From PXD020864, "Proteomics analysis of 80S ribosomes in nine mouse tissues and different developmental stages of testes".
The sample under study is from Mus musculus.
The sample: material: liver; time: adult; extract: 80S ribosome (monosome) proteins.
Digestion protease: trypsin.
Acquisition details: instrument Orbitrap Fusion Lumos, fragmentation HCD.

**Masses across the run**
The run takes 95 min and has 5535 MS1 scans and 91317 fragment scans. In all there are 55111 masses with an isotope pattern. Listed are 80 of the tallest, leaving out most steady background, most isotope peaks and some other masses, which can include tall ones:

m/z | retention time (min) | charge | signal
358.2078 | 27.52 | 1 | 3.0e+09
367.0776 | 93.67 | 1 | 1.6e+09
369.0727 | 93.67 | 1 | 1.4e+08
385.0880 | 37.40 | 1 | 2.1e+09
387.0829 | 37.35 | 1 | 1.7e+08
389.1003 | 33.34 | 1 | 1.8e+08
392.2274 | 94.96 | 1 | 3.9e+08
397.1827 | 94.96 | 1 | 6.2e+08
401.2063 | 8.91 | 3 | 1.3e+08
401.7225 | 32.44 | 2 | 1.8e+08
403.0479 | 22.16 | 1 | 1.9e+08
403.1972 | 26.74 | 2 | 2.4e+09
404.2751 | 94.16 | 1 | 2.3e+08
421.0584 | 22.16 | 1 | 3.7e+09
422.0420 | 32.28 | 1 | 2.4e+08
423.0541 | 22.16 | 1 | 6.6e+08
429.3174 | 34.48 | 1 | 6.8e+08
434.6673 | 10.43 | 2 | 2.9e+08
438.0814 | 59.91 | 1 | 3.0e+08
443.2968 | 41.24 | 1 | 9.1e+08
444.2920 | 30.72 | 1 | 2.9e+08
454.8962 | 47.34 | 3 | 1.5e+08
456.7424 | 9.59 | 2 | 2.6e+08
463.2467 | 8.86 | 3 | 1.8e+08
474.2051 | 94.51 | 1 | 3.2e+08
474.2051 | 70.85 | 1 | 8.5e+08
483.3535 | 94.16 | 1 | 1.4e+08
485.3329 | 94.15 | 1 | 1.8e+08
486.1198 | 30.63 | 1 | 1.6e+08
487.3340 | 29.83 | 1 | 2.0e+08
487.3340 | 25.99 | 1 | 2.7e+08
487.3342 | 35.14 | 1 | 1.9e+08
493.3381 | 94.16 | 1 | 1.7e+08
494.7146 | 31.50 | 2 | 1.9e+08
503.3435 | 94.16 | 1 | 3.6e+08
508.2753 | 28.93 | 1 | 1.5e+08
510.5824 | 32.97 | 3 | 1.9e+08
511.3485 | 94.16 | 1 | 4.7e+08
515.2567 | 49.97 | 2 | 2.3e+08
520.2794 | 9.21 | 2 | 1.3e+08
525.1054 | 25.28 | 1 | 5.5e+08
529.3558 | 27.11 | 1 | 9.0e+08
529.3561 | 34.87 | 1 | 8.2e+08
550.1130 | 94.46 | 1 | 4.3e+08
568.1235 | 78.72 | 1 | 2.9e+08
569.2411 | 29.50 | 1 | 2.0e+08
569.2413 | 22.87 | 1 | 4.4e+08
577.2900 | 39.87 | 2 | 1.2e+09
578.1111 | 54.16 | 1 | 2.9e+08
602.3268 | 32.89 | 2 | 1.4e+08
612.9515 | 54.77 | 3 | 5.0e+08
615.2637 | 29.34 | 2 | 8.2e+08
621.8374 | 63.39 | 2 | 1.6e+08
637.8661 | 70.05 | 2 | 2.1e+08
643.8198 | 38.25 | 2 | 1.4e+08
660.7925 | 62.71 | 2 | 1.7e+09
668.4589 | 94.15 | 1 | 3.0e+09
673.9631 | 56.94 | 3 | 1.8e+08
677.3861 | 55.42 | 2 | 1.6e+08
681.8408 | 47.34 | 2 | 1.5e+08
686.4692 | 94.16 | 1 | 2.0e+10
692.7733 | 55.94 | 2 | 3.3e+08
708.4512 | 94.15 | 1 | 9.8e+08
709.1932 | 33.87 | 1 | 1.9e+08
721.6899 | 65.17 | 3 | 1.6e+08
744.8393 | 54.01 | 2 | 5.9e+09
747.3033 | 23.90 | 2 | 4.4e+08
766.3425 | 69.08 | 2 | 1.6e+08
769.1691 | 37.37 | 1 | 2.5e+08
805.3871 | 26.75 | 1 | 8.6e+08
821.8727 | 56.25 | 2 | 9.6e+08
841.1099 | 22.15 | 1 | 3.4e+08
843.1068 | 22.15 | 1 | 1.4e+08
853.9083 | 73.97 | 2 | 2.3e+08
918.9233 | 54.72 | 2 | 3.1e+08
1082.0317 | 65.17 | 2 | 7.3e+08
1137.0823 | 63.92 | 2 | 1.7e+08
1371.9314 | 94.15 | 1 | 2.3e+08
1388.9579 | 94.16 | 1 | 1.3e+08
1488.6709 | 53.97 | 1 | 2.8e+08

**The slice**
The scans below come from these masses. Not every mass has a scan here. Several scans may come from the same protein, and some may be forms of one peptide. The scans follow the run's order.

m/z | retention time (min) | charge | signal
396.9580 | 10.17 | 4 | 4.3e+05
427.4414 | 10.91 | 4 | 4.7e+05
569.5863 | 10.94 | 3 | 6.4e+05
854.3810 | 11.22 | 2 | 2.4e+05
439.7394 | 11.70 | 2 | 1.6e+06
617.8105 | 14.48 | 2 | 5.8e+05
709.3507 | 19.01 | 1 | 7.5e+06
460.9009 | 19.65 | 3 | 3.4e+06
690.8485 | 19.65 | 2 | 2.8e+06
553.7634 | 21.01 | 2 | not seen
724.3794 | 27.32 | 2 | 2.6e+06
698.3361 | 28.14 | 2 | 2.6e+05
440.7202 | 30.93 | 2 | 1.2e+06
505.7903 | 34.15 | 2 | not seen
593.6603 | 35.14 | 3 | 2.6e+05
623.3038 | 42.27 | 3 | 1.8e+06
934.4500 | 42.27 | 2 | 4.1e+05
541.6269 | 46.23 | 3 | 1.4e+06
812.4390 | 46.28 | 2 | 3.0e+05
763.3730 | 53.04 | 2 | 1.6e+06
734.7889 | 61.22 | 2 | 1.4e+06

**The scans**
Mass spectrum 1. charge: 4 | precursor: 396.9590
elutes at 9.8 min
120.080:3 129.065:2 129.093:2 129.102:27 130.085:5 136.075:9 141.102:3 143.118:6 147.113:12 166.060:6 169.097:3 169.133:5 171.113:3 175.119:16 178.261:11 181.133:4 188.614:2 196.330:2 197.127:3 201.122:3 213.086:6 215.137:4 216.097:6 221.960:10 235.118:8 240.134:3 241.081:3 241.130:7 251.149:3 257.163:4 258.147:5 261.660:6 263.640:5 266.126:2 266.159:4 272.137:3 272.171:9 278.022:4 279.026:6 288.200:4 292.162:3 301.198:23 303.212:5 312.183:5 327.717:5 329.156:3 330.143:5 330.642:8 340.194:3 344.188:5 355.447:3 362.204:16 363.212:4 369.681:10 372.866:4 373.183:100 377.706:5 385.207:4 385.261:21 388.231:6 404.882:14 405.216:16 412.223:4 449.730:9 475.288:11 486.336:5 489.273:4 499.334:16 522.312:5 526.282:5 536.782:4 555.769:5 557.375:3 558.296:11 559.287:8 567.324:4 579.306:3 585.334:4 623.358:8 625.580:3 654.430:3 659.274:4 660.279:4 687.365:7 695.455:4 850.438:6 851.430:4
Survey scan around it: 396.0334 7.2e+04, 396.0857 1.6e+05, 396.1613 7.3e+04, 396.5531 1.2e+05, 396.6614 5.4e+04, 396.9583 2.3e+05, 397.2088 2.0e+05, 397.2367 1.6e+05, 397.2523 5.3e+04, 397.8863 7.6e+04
Fragment annotation: y_1 +K at 147.113, y_3 +SQ at 362.204, y_4 +I at 475.288, y_6 +PD at 687.365, y_6++ at 344.188, y_7 +Y at 850.438, y_9++ +HK at 558.296, y_10+++ +P at 404.882, b_3 +TRD at 373.183, b_7++ at 449.730, b_9++ +PD at 555.769, y_1-H2O at 129.102, y_1-NH3 at 130.085, y_2-H2O at 257.163, y_2-NH3 at 258.147, b_2-NH3 at 241.130, internal PHK at 363.212, imm. Y at 136.075, y_10+++ M+1 at 405.216
Call: TRDPHKYPDISQK, 0.99

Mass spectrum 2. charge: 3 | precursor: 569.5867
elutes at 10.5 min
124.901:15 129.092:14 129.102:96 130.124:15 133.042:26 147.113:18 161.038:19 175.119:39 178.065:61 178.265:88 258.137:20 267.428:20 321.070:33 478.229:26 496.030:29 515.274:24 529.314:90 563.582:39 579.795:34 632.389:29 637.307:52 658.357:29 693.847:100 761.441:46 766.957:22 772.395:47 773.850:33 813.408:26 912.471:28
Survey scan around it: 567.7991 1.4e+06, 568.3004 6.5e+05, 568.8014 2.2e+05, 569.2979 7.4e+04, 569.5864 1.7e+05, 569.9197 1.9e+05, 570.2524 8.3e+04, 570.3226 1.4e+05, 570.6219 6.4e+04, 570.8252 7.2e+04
Fragment annotation: y_1 +K at 147.113, y_4 +PER at 529.314, y_5 +E at 658.357, y_6 +N at 772.395, y_8++ +EK at 515.274, y_9++ +E at 579.795, y_10++ +D at 637.307, y_11++ +L at 693.847, y_12++ +C(+57.02) at 773.850, b_2 +C(+57.02)C(+57.02) at 321.070, y_1-H2O at 129.102, a_1 at 133.042, precursor-H2O+++ at 563.582
Call: C(+57.02)C(+57.02)LDEEKNEPERK, 0.99

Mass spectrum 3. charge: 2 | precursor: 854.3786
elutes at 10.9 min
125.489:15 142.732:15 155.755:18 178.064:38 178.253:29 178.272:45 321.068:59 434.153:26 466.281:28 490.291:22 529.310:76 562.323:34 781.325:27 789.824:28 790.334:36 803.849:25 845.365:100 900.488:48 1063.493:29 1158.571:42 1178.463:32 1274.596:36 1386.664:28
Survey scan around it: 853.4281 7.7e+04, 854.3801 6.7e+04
Fragment annotation: y_4 at 529.310, y_7 +KNE at 900.488, y_9 +EE at 1158.571, y_11 +LD at 1386.664, b_2 +C(+57.02)C(+57.02) at 321.068, b_3 +L at 434.153, b_9 at 1178.463, precursor-NH3++ at 845.365
Call: C(+57.02)C(+57.02)LDEEKNEPERK isolated at M+1, 0.85

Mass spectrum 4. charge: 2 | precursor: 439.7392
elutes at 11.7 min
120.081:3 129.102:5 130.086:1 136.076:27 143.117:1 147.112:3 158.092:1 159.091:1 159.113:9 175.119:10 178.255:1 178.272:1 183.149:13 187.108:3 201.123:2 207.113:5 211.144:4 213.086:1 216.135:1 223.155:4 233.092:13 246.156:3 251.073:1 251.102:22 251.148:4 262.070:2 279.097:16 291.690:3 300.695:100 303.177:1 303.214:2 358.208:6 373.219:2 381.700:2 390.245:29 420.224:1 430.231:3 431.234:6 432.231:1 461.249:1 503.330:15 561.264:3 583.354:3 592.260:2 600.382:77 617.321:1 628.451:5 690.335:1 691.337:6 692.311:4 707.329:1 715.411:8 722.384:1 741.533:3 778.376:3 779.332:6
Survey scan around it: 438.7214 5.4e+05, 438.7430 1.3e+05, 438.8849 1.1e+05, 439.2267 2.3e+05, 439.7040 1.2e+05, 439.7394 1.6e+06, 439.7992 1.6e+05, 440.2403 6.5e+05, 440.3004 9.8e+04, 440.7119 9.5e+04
Fragment annotation: y_1 +R at 175.119, y_2 +K at 303.214, y_3 +S at 390.245, y_4 +I at 503.330, y_5 +P at 600.382, y_5++ at 300.695, y_6 +D at 715.411, y_6++ at 358.208, b_2 +YD at 279.097, y_1-NH3 at 158.092, y_3-NH3 at 373.219, y_5-NH3 at 583.354, y_5-H2O++ at 291.690, a_2 at 251.102, internal PI-CO at 183.149, internal IS at 201.123, internal PI at 211.144, internal DP at 213.086, internal SK at 216.135, imm. Y at 136.076
Call: YDPISKR, 0.99

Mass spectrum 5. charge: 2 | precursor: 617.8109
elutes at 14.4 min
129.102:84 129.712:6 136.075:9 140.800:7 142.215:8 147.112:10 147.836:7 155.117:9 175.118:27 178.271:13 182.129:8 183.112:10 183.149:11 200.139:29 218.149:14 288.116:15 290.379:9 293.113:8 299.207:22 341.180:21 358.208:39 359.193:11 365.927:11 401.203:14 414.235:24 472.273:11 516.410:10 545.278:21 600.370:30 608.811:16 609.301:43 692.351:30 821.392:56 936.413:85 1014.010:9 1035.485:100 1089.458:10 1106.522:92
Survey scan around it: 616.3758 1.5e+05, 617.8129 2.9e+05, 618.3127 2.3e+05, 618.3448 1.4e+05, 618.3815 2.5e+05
Fragment annotation: y_1 +R at 175.118, y_4 +NQQ at 545.278, y_5 +F at 692.351, y_6 +E at 821.392, y_7 +D at 936.413, y_8 +V at 1035.485, y_9 +A at 1106.522, b_2 +KA at 200.139, b_3 +V at 299.207, b_4 +D at 414.235, b_2-H2O at 182.129, b_2-NH3 at 183.112, precursor-H2O++ at 608.811, precursor-NH3++ at 609.301
Call: KAVDEFNQQR, 0.99

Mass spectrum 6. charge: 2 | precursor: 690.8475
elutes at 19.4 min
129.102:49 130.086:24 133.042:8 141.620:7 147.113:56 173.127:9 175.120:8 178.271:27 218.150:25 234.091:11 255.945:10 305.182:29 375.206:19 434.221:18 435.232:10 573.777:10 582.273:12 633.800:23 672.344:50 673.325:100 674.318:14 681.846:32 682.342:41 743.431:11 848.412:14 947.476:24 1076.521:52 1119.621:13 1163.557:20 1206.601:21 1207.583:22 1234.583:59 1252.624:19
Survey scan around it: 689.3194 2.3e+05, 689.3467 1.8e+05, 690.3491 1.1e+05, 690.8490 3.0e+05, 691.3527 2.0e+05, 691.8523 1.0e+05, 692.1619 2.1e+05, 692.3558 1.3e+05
Fragment annotation: y_1 +K at 147.113, y_2 +A at 218.150, y_3 +S at 305.182, y_4 +E at 434.221, y_7 +PIV at 743.431, y_10 +GYR at 1119.621, b_7 at 848.412, b_8 +V at 947.476, b_9 +E at 1076.521, b_10 +S at 1163.557, b_10++ at 582.273, b_11 +A at 1234.583, y_1-H2O at 129.102, y_1-NH3 at 130.086, b_10-NH3++ at 573.777, a_1 at 133.042, a_2 at 234.091, a_11 at 1206.601, precursor-H2O++ at 681.846, precursor-NH3++ at 682.342
Call: C(+57.02)TGYRPIVESAK, 0.99

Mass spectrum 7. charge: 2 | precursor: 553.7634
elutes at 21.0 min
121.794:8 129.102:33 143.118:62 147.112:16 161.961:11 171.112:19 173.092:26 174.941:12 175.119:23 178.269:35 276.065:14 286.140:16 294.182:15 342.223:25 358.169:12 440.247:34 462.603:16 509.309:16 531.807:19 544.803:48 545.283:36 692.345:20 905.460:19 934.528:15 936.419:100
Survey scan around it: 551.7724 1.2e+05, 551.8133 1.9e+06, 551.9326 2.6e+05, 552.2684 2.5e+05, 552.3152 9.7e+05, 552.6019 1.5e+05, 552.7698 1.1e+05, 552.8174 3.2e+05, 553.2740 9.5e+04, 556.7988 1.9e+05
Against scan 5, the neutral mass is about 128.09 Da lighter. Recurring here: that scan's y_1, y_4, y_5 and y_7. Moved by the same mass: scan 5's b_3 to 171.112 (b_2 here), b_4 to 286.140 (b_3 here).
Fragment annotation: y_1 +R at 175.119, y_4 +NQQ at 545.283, y_5 +F at 692.345, y_7 +DE at 936.419, b_2 +AV at 171.112, b_3 +D at 286.140, a_2 at 143.118
Call: AVDEFNQQR, 0.98

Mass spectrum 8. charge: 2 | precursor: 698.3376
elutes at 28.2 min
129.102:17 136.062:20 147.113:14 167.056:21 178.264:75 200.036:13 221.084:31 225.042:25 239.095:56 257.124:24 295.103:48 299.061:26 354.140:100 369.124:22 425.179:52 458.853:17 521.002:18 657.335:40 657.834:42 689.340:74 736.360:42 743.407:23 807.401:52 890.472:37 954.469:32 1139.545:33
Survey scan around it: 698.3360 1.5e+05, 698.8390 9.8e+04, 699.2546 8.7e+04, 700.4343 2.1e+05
Fragment annotation: y_1 +K at 147.113, y_7 at 736.360, y_8 +A at 807.401, y_9 +F at 954.469, y_11 +NA at 1139.545, b_2 +QQ at 257.124, y_1-H2O at 129.102, y_8-CH4SO at 743.407, y_9-CH4SO at 890.472, b_3-NH3 at 354.140, b_4-NH3 at 425.179
Call: QQNAFATVNAGM(+15.99)K, 0.90

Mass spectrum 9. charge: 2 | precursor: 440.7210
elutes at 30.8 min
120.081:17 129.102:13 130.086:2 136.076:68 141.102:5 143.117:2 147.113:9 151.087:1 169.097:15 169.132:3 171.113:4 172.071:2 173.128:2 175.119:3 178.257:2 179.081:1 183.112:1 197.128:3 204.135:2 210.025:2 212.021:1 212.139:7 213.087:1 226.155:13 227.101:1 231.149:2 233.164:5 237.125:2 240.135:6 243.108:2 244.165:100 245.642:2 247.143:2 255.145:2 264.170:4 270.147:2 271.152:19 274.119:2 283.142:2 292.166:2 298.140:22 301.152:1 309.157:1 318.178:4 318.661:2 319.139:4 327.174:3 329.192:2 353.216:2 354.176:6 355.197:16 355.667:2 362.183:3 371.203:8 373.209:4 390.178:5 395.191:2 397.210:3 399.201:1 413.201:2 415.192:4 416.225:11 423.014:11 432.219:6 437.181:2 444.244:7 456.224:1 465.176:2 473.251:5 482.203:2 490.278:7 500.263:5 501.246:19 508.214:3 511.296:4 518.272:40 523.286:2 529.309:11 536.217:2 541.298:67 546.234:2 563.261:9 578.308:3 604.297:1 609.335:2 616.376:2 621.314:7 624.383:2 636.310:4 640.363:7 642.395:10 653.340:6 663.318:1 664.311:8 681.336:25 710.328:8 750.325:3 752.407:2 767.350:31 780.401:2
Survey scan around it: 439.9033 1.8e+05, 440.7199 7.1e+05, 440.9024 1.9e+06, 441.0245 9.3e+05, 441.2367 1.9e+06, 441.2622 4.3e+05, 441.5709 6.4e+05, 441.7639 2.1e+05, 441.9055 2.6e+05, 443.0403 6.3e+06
Fragment annotation: y_1 +K at 147.113, y_2 +G at 204.135, y_4 +NN at 432.219, y_6 +FM at 710.328, y_6++ at 355.667, y_7 +G at 767.350, b_2 +IG at 171.113, b_3 +F at 318.178, b_5 +MN at 563.261, y_1-H2O at 129.102, y_1-NH3 at 130.086, y_3-NH3 at 301.152, y_4-NH3 at 415.192, y_7-NH3 at 750.325, b_5-NH3 at 546.234, a_2 at 143.117, imm. F at 120.081
Call: IGFMNNGK, 0.90

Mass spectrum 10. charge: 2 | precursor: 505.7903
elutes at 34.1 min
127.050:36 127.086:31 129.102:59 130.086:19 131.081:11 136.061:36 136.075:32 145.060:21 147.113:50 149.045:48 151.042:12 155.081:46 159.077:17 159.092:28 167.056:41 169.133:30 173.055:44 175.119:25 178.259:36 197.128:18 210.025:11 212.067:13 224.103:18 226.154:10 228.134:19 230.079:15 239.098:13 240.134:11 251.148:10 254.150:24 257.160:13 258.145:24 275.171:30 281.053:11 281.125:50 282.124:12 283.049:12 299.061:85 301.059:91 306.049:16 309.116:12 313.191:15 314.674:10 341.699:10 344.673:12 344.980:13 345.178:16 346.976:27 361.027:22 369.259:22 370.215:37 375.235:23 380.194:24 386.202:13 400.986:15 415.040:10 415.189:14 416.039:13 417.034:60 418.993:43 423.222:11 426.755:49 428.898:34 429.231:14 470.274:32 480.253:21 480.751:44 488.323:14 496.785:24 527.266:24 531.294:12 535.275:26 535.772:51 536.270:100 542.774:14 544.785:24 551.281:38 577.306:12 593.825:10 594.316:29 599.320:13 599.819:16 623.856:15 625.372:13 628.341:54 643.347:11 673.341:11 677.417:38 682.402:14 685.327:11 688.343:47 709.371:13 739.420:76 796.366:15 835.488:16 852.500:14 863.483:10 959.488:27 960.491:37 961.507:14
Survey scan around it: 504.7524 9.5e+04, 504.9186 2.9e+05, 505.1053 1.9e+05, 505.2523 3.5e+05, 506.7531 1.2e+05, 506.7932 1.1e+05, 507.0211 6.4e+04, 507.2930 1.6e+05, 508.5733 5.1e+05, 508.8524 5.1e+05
Fragment annotation: y_1 +R at 175.119, y_3 +IS at 375.235, y_4 +I at 488.323, y_5 +H at 625.372, y_5++ at 313.191, y_6 +G at 682.402, y_6++ at 341.699, y_7 +G at 739.420, y_7++ at 370.215, y_8 +L at 852.500, y_8++ at 426.755, y_9++ +S at 470.274, b_2 +AS at 159.077, b_5 +LGG at 386.202, y_8-NH3 at 835.488, b_3-H2O at 254.150, a_2 at 131.081, precursor-H2O++ at 496.785
Call: ASLGGHIISR, 0.99

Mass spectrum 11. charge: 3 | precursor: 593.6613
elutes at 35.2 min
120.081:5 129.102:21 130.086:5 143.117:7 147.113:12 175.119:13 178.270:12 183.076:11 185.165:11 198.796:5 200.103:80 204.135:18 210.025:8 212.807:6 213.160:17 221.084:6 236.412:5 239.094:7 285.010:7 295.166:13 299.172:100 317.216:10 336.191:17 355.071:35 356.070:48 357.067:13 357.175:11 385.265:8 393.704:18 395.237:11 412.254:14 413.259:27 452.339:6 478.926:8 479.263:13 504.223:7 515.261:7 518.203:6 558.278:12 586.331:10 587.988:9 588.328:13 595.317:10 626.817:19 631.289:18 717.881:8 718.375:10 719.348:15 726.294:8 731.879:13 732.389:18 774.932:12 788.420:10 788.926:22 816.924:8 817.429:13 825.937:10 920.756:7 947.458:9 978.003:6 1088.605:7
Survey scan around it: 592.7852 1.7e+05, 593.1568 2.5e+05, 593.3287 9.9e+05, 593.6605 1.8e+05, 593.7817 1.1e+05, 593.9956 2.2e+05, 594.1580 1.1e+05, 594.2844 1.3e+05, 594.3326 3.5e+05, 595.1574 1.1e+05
Fragment annotation: y_1 +K at 147.113, y_2 +G at 204.135, y_3 +L at 317.216, b_4 at 518.203, b_5 +L at 631.289, b_10++ at 558.278, b_11++ +H at 626.817, b_13++ +PL at 731.879, b_14++ +L at 788.420, b_15++ +G at 816.924, y_1-H2O at 129.102, y_1-NH3 at 130.086, precursor-NH3+++ at 587.988, precursor-NH3+++ M+1 at 588.328, b_15++ M+1 at 817.429
Call: RDDMLITGGRHPLLGK, 0.90

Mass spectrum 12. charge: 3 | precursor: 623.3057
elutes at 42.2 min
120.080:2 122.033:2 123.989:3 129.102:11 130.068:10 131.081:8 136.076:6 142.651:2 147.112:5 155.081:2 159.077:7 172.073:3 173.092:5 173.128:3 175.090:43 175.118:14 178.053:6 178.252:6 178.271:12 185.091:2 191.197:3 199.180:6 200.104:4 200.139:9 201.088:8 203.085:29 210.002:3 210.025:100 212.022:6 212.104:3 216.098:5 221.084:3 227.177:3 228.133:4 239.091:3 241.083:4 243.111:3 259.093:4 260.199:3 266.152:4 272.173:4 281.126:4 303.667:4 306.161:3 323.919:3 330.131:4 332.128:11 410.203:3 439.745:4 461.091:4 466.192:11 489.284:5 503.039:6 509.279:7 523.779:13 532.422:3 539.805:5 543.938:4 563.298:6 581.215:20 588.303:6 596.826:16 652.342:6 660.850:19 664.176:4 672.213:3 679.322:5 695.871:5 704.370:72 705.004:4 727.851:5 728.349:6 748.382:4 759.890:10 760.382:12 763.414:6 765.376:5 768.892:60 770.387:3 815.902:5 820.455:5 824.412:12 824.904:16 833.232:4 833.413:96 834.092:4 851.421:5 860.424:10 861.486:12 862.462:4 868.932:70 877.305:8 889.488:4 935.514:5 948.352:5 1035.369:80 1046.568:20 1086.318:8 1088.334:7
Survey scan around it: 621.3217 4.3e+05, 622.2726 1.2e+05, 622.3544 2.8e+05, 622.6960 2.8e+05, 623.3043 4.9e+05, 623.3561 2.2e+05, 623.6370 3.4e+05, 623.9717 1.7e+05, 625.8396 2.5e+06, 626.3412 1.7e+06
Fragment annotation: y_1 +R at 175.118, y_7++ at 439.745, y_8++ +V at 489.284, y_9++ +T at 539.805, y_10++ +N at 596.826, y_11++ +Q at 660.850, y_12++ +S at 704.370, y_13++ +E at 768.892, y_14++ +E at 833.413, y_15++ +A at 868.932, b_2 +MA at 203.085, b_3 +E at 332.128, y_11-NH3++ at 652.342, y_13-H2O++ at 759.890, y_13-NH3++ at 760.382, y_14-H2O++ at 824.412, y_14-NH3++ at 824.904, y_15-NH3++ at 860.424, a_2 at 175.090, internal AE-CO at 173.092, internal AE at 201.088, internal SQ at 216.098, internal EE-H2O at 241.083, internal QN at 243.111, internal EE at 259.093, internal AEE at 330.131, imm. F at 120.080
Call: MAEESQNTVLTFRGER, 0.99

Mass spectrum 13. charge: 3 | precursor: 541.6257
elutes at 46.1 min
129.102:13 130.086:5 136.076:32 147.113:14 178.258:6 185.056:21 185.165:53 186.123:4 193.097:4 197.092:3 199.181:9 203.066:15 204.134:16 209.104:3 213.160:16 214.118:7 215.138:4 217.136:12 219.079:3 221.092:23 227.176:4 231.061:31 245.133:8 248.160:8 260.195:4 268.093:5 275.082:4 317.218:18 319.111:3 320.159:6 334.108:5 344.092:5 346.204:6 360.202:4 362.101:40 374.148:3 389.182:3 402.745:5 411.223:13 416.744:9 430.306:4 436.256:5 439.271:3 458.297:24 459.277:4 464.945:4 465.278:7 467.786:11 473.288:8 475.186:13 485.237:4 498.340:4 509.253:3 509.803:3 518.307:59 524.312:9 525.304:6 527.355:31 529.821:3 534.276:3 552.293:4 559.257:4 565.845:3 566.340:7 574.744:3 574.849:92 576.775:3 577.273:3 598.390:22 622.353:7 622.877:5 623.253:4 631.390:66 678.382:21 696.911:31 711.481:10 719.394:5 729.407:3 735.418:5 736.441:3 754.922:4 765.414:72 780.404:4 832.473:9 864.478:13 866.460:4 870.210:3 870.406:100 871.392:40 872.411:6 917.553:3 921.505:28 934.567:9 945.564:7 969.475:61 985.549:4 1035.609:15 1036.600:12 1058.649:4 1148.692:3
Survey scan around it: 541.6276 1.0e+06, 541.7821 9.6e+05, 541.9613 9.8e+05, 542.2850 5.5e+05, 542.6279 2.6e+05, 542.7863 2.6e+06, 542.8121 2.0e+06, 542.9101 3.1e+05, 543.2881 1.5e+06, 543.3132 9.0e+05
Relative to scan 11, this peptide measures about 156.11 Da lighter. Recurring here: scan 11's y_1, y_2 and y_3. Shifted by that mass: scan 11's b_4 to 362.101 (b_3 here), b_5 to 475.186 (b_4 here).
Fragment annotation: y_1 +K at 147.113, y_2 +G at 204.134, y_3 +L at 317.218, y_4 +L at 430.306, y_5 +P at 527.355, y_8++ +GRH at 439.271, y_9 +G at 934.567, y_9++ at 467.786, y_10 +T at 1035.609, y_10++ at 518.307, y_11 +I at 1148.692, y_11++ at 574.849, y_12++ +L at 631.390, y_13++ +M at 696.911, y_13+++ at 464.945, b_2 +DD at 231.061, b_3 +M at 362.101, b_4 +L at 475.186, y_1-H2O at 129.102, y_1-NH3 at 130.086, y_2-H2O at 186.123, y_11-H2O++ at 565.845, y_11-NH3++ at 566.340, y_12-NH3++ at 622.877, b_3-H2O at 344.092, a_2 at 203.066, a_3 at 334.108
Call: DDMLITGGRHPLLGK, 0.99

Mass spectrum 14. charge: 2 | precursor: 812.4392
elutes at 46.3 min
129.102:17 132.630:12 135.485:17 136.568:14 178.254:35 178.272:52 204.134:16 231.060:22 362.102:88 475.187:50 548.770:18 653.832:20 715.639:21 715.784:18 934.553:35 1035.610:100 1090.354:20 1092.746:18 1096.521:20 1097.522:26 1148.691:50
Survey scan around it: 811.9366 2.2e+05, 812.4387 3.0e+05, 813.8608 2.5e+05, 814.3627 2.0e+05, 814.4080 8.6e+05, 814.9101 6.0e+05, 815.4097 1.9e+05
Fragment annotation: y_2 +GK at 204.134, y_9 at 934.553, y_10 +T at 1035.610, y_11 +I at 1148.691, b_2 +DD at 231.060, b_3 +M at 362.102, b_4 +L at 475.187, b_10 at 1096.521, b_10++ at 548.770, b_12++ +PL at 653.832, y_1-H2O at 129.102, b_10 M+1 at 1097.522
Call: DDMLITGGRHPLLGK isolated at M+1, 0.99

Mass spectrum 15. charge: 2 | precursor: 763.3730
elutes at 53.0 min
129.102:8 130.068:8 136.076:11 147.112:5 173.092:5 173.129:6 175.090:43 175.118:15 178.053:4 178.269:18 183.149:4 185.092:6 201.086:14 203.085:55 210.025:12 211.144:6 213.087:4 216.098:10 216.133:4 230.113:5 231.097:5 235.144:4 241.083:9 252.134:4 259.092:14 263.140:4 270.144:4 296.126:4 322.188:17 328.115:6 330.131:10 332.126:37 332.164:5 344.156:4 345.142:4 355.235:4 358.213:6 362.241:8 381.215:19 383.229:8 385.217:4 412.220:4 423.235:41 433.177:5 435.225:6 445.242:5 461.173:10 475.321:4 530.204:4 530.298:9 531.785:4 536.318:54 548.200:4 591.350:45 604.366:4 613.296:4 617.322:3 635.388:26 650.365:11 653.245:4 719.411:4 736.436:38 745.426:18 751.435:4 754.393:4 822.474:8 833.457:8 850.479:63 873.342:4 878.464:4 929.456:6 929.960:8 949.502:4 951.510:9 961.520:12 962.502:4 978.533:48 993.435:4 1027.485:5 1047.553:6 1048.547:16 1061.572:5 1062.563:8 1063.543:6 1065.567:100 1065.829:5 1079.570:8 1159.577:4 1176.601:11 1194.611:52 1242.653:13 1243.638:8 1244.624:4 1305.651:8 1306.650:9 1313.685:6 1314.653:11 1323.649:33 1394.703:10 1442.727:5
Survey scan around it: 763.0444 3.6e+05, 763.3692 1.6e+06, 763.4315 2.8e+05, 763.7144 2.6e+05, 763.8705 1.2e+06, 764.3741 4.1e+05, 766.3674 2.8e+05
Against scan 12, this peptide measures about 342.16 Da lighter. Shared peaks include scan 12's b_2, b_3 and y_1.
Fragment annotation: y_1 +R at 175.118, y_2 +F at 322.188, y_3 +T at 423.235, y_4 +L at 536.318, y_5 +V at 635.388, y_6 +T at 736.436, y_7 +N at 850.479, y_8 +Q at 978.533, y_9 +S at 1065.567, y_10 +E at 1194.611, y_11 +E at 1323.649, y_12 +A at 1394.703, b_2 +MA at 203.085, b_3 +E at 332.126, b_4 +E at 461.173, b_5 +S at 548.200, y_6-NH3 at 719.411, y_7-NH3 at 833.457, y_8-NH3 at 961.520, y_9-H2O at 1047.553, y_9-NH3 at 1048.547, y_10-H2O at 1176.601, y_11-H2O at 1305.651, b_8-H2O at 873.342, a_2 at 175.090, a_4 at 433.177, internal AE-CO at 173.092, internal AE at 201.086, internal SQ at 216.098, internal EE-CO at 231.097, internal EE-H2O at 241.083, internal EE at 259.092, internal AEE at 330.131, internal QNT at 344.156, internal ESQ at 345.142, y_11-H2O M+1 at 1306.650
Call: MAEESQNTVLTFR, 0.90
Further peaks fit a co-eluting peptide: QTTVSNSQQAYQEAFEISKK [z=3] - y_1 at 147.112, b_2 at 230.113, y_3 at 362.241, y_4 at 475.321, y_5 at 604.366, y_6 at 751.435, y_7 at 822.474, y_8 at 951.510, y_9 at 1079.570

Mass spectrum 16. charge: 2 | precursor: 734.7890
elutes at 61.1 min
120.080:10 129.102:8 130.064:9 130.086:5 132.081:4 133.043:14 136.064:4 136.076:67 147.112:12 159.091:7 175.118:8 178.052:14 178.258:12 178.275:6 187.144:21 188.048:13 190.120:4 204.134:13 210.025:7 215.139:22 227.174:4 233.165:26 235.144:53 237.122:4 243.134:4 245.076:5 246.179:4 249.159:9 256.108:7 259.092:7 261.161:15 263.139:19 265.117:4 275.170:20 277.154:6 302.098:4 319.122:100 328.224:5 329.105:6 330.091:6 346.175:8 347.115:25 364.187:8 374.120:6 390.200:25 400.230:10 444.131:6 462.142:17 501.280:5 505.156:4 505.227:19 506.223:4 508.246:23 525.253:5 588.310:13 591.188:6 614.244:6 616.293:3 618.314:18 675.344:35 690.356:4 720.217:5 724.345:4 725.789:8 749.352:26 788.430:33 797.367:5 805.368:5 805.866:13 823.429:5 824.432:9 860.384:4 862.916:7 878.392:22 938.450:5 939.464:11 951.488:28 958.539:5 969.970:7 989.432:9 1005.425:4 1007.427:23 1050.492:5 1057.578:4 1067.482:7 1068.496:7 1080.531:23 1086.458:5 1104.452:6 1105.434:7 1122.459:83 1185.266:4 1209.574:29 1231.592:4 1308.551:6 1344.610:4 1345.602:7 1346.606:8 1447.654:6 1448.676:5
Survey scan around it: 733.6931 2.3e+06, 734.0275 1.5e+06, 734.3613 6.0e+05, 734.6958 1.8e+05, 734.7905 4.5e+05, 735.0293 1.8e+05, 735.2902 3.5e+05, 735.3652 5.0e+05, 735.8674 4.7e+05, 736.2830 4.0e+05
Fragment annotation: y_1 +K at 147.112, y_2 +G at 204.134, y_3 +A at 275.170, y_4 +D at 390.200, y_5 +D at 505.227, y_6 +L at 618.314, y_7 +M at 749.352, y_8 +E at 878.392, y_9 +E at 1007.427, y_10 +D at 1122.459, y_11 +W at 1308.551, b_2 +C(+57.02)W at 347.115, b_3 +D at 462.142, b_4 +E at 591.188, b_5 +E at 720.217, y_1-H2O at 129.102, y_1-NH3 at 130.086, y_8-H2O at 860.384, y_9-H2O at 989.432, y_10-H2O at 1104.452, y_10-NH3 at 1105.434, b_2-H2O at 329.105, b_3-H2O at 444.131, a_1 at 133.043, a_2 at 319.122, precursor-H2O++ at 725.789, internal DDA at 302.098, internal DEE at 374.120, internal DEEM at 505.156, imm. W at 159.091
Call: C(+57.02)WDEEMLDDAGK, 0.99
Further peaks fit a co-eluting peptide: FLEEYLSSTPQR [z=2] - y_1 at 175.118, b_2 at 261.161, y_3 at 400.230, y_4 at 501.280, y_5 at 588.310, y_6 at 675.344, y_8 at 951.488, y_9 at 1080.531, y_10 at 1209.574

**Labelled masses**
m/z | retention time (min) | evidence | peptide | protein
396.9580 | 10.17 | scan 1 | TRDPHKYPDISQK | Aox3
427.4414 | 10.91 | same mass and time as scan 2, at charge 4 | C(+57.02)C(+57.02)LDEEKNEPERK | Aox3
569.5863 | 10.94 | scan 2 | C(+57.02)C(+57.02)LDEEKNEPERK | Aox3
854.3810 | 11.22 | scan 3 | C(+57.02)C(+57.02)LDEEKNEPERK isolated at M+1 | Aox3
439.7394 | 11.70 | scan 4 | YDPISKR | Aox3 (or a close relative)
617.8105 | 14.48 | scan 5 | KAVDEFNQQR | Aox3
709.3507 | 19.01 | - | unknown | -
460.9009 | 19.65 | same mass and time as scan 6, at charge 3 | C(+57.02)TGYRPIVESAK | Aox3
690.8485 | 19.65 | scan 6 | C(+57.02)TGYRPIVESAK | Aox3
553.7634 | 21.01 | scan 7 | AVDEFNQQR | Aox3
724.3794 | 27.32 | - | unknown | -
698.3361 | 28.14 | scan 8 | QQNAFATVNAGM(+15.99)K | Aox3
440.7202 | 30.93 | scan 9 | IGFMNNGK | Aox3
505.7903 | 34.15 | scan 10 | ASLGGHIISR | Aox3
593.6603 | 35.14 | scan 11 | RDDMLITGGRHPLLGK | Aox3
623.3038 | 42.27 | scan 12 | MAEESQNTVLTFRGER | Aox3
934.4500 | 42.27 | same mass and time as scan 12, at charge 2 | MAEESQNTVLTFRGER | Aox3
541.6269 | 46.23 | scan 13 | DDMLITGGRHPLLGK | Aox3
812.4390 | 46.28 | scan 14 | DDMLITGGRHPLLGK isolated at M+1 | Aox3
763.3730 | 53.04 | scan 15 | MAEESQNTVLTFR | Aox3
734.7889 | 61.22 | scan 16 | C(+57.02)WDEEMLDDAGK | Aox3

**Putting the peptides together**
- Scans 1, 2, 3, 4, 5, 6, 7, 8, 9, 10, 11, 12, 13, 14, 15 and 16: 14 peptides of Aldehyde oxidase 3 (Aox3, G3X982). These scans cover residues 62-68, 154-165, 182-194, 225-240, 353-362, 434-446, 484-495, 536-548, 835-850, 853-860 and 987-996 of its 1335 residues. 1 of the peptides could also come from a close relative.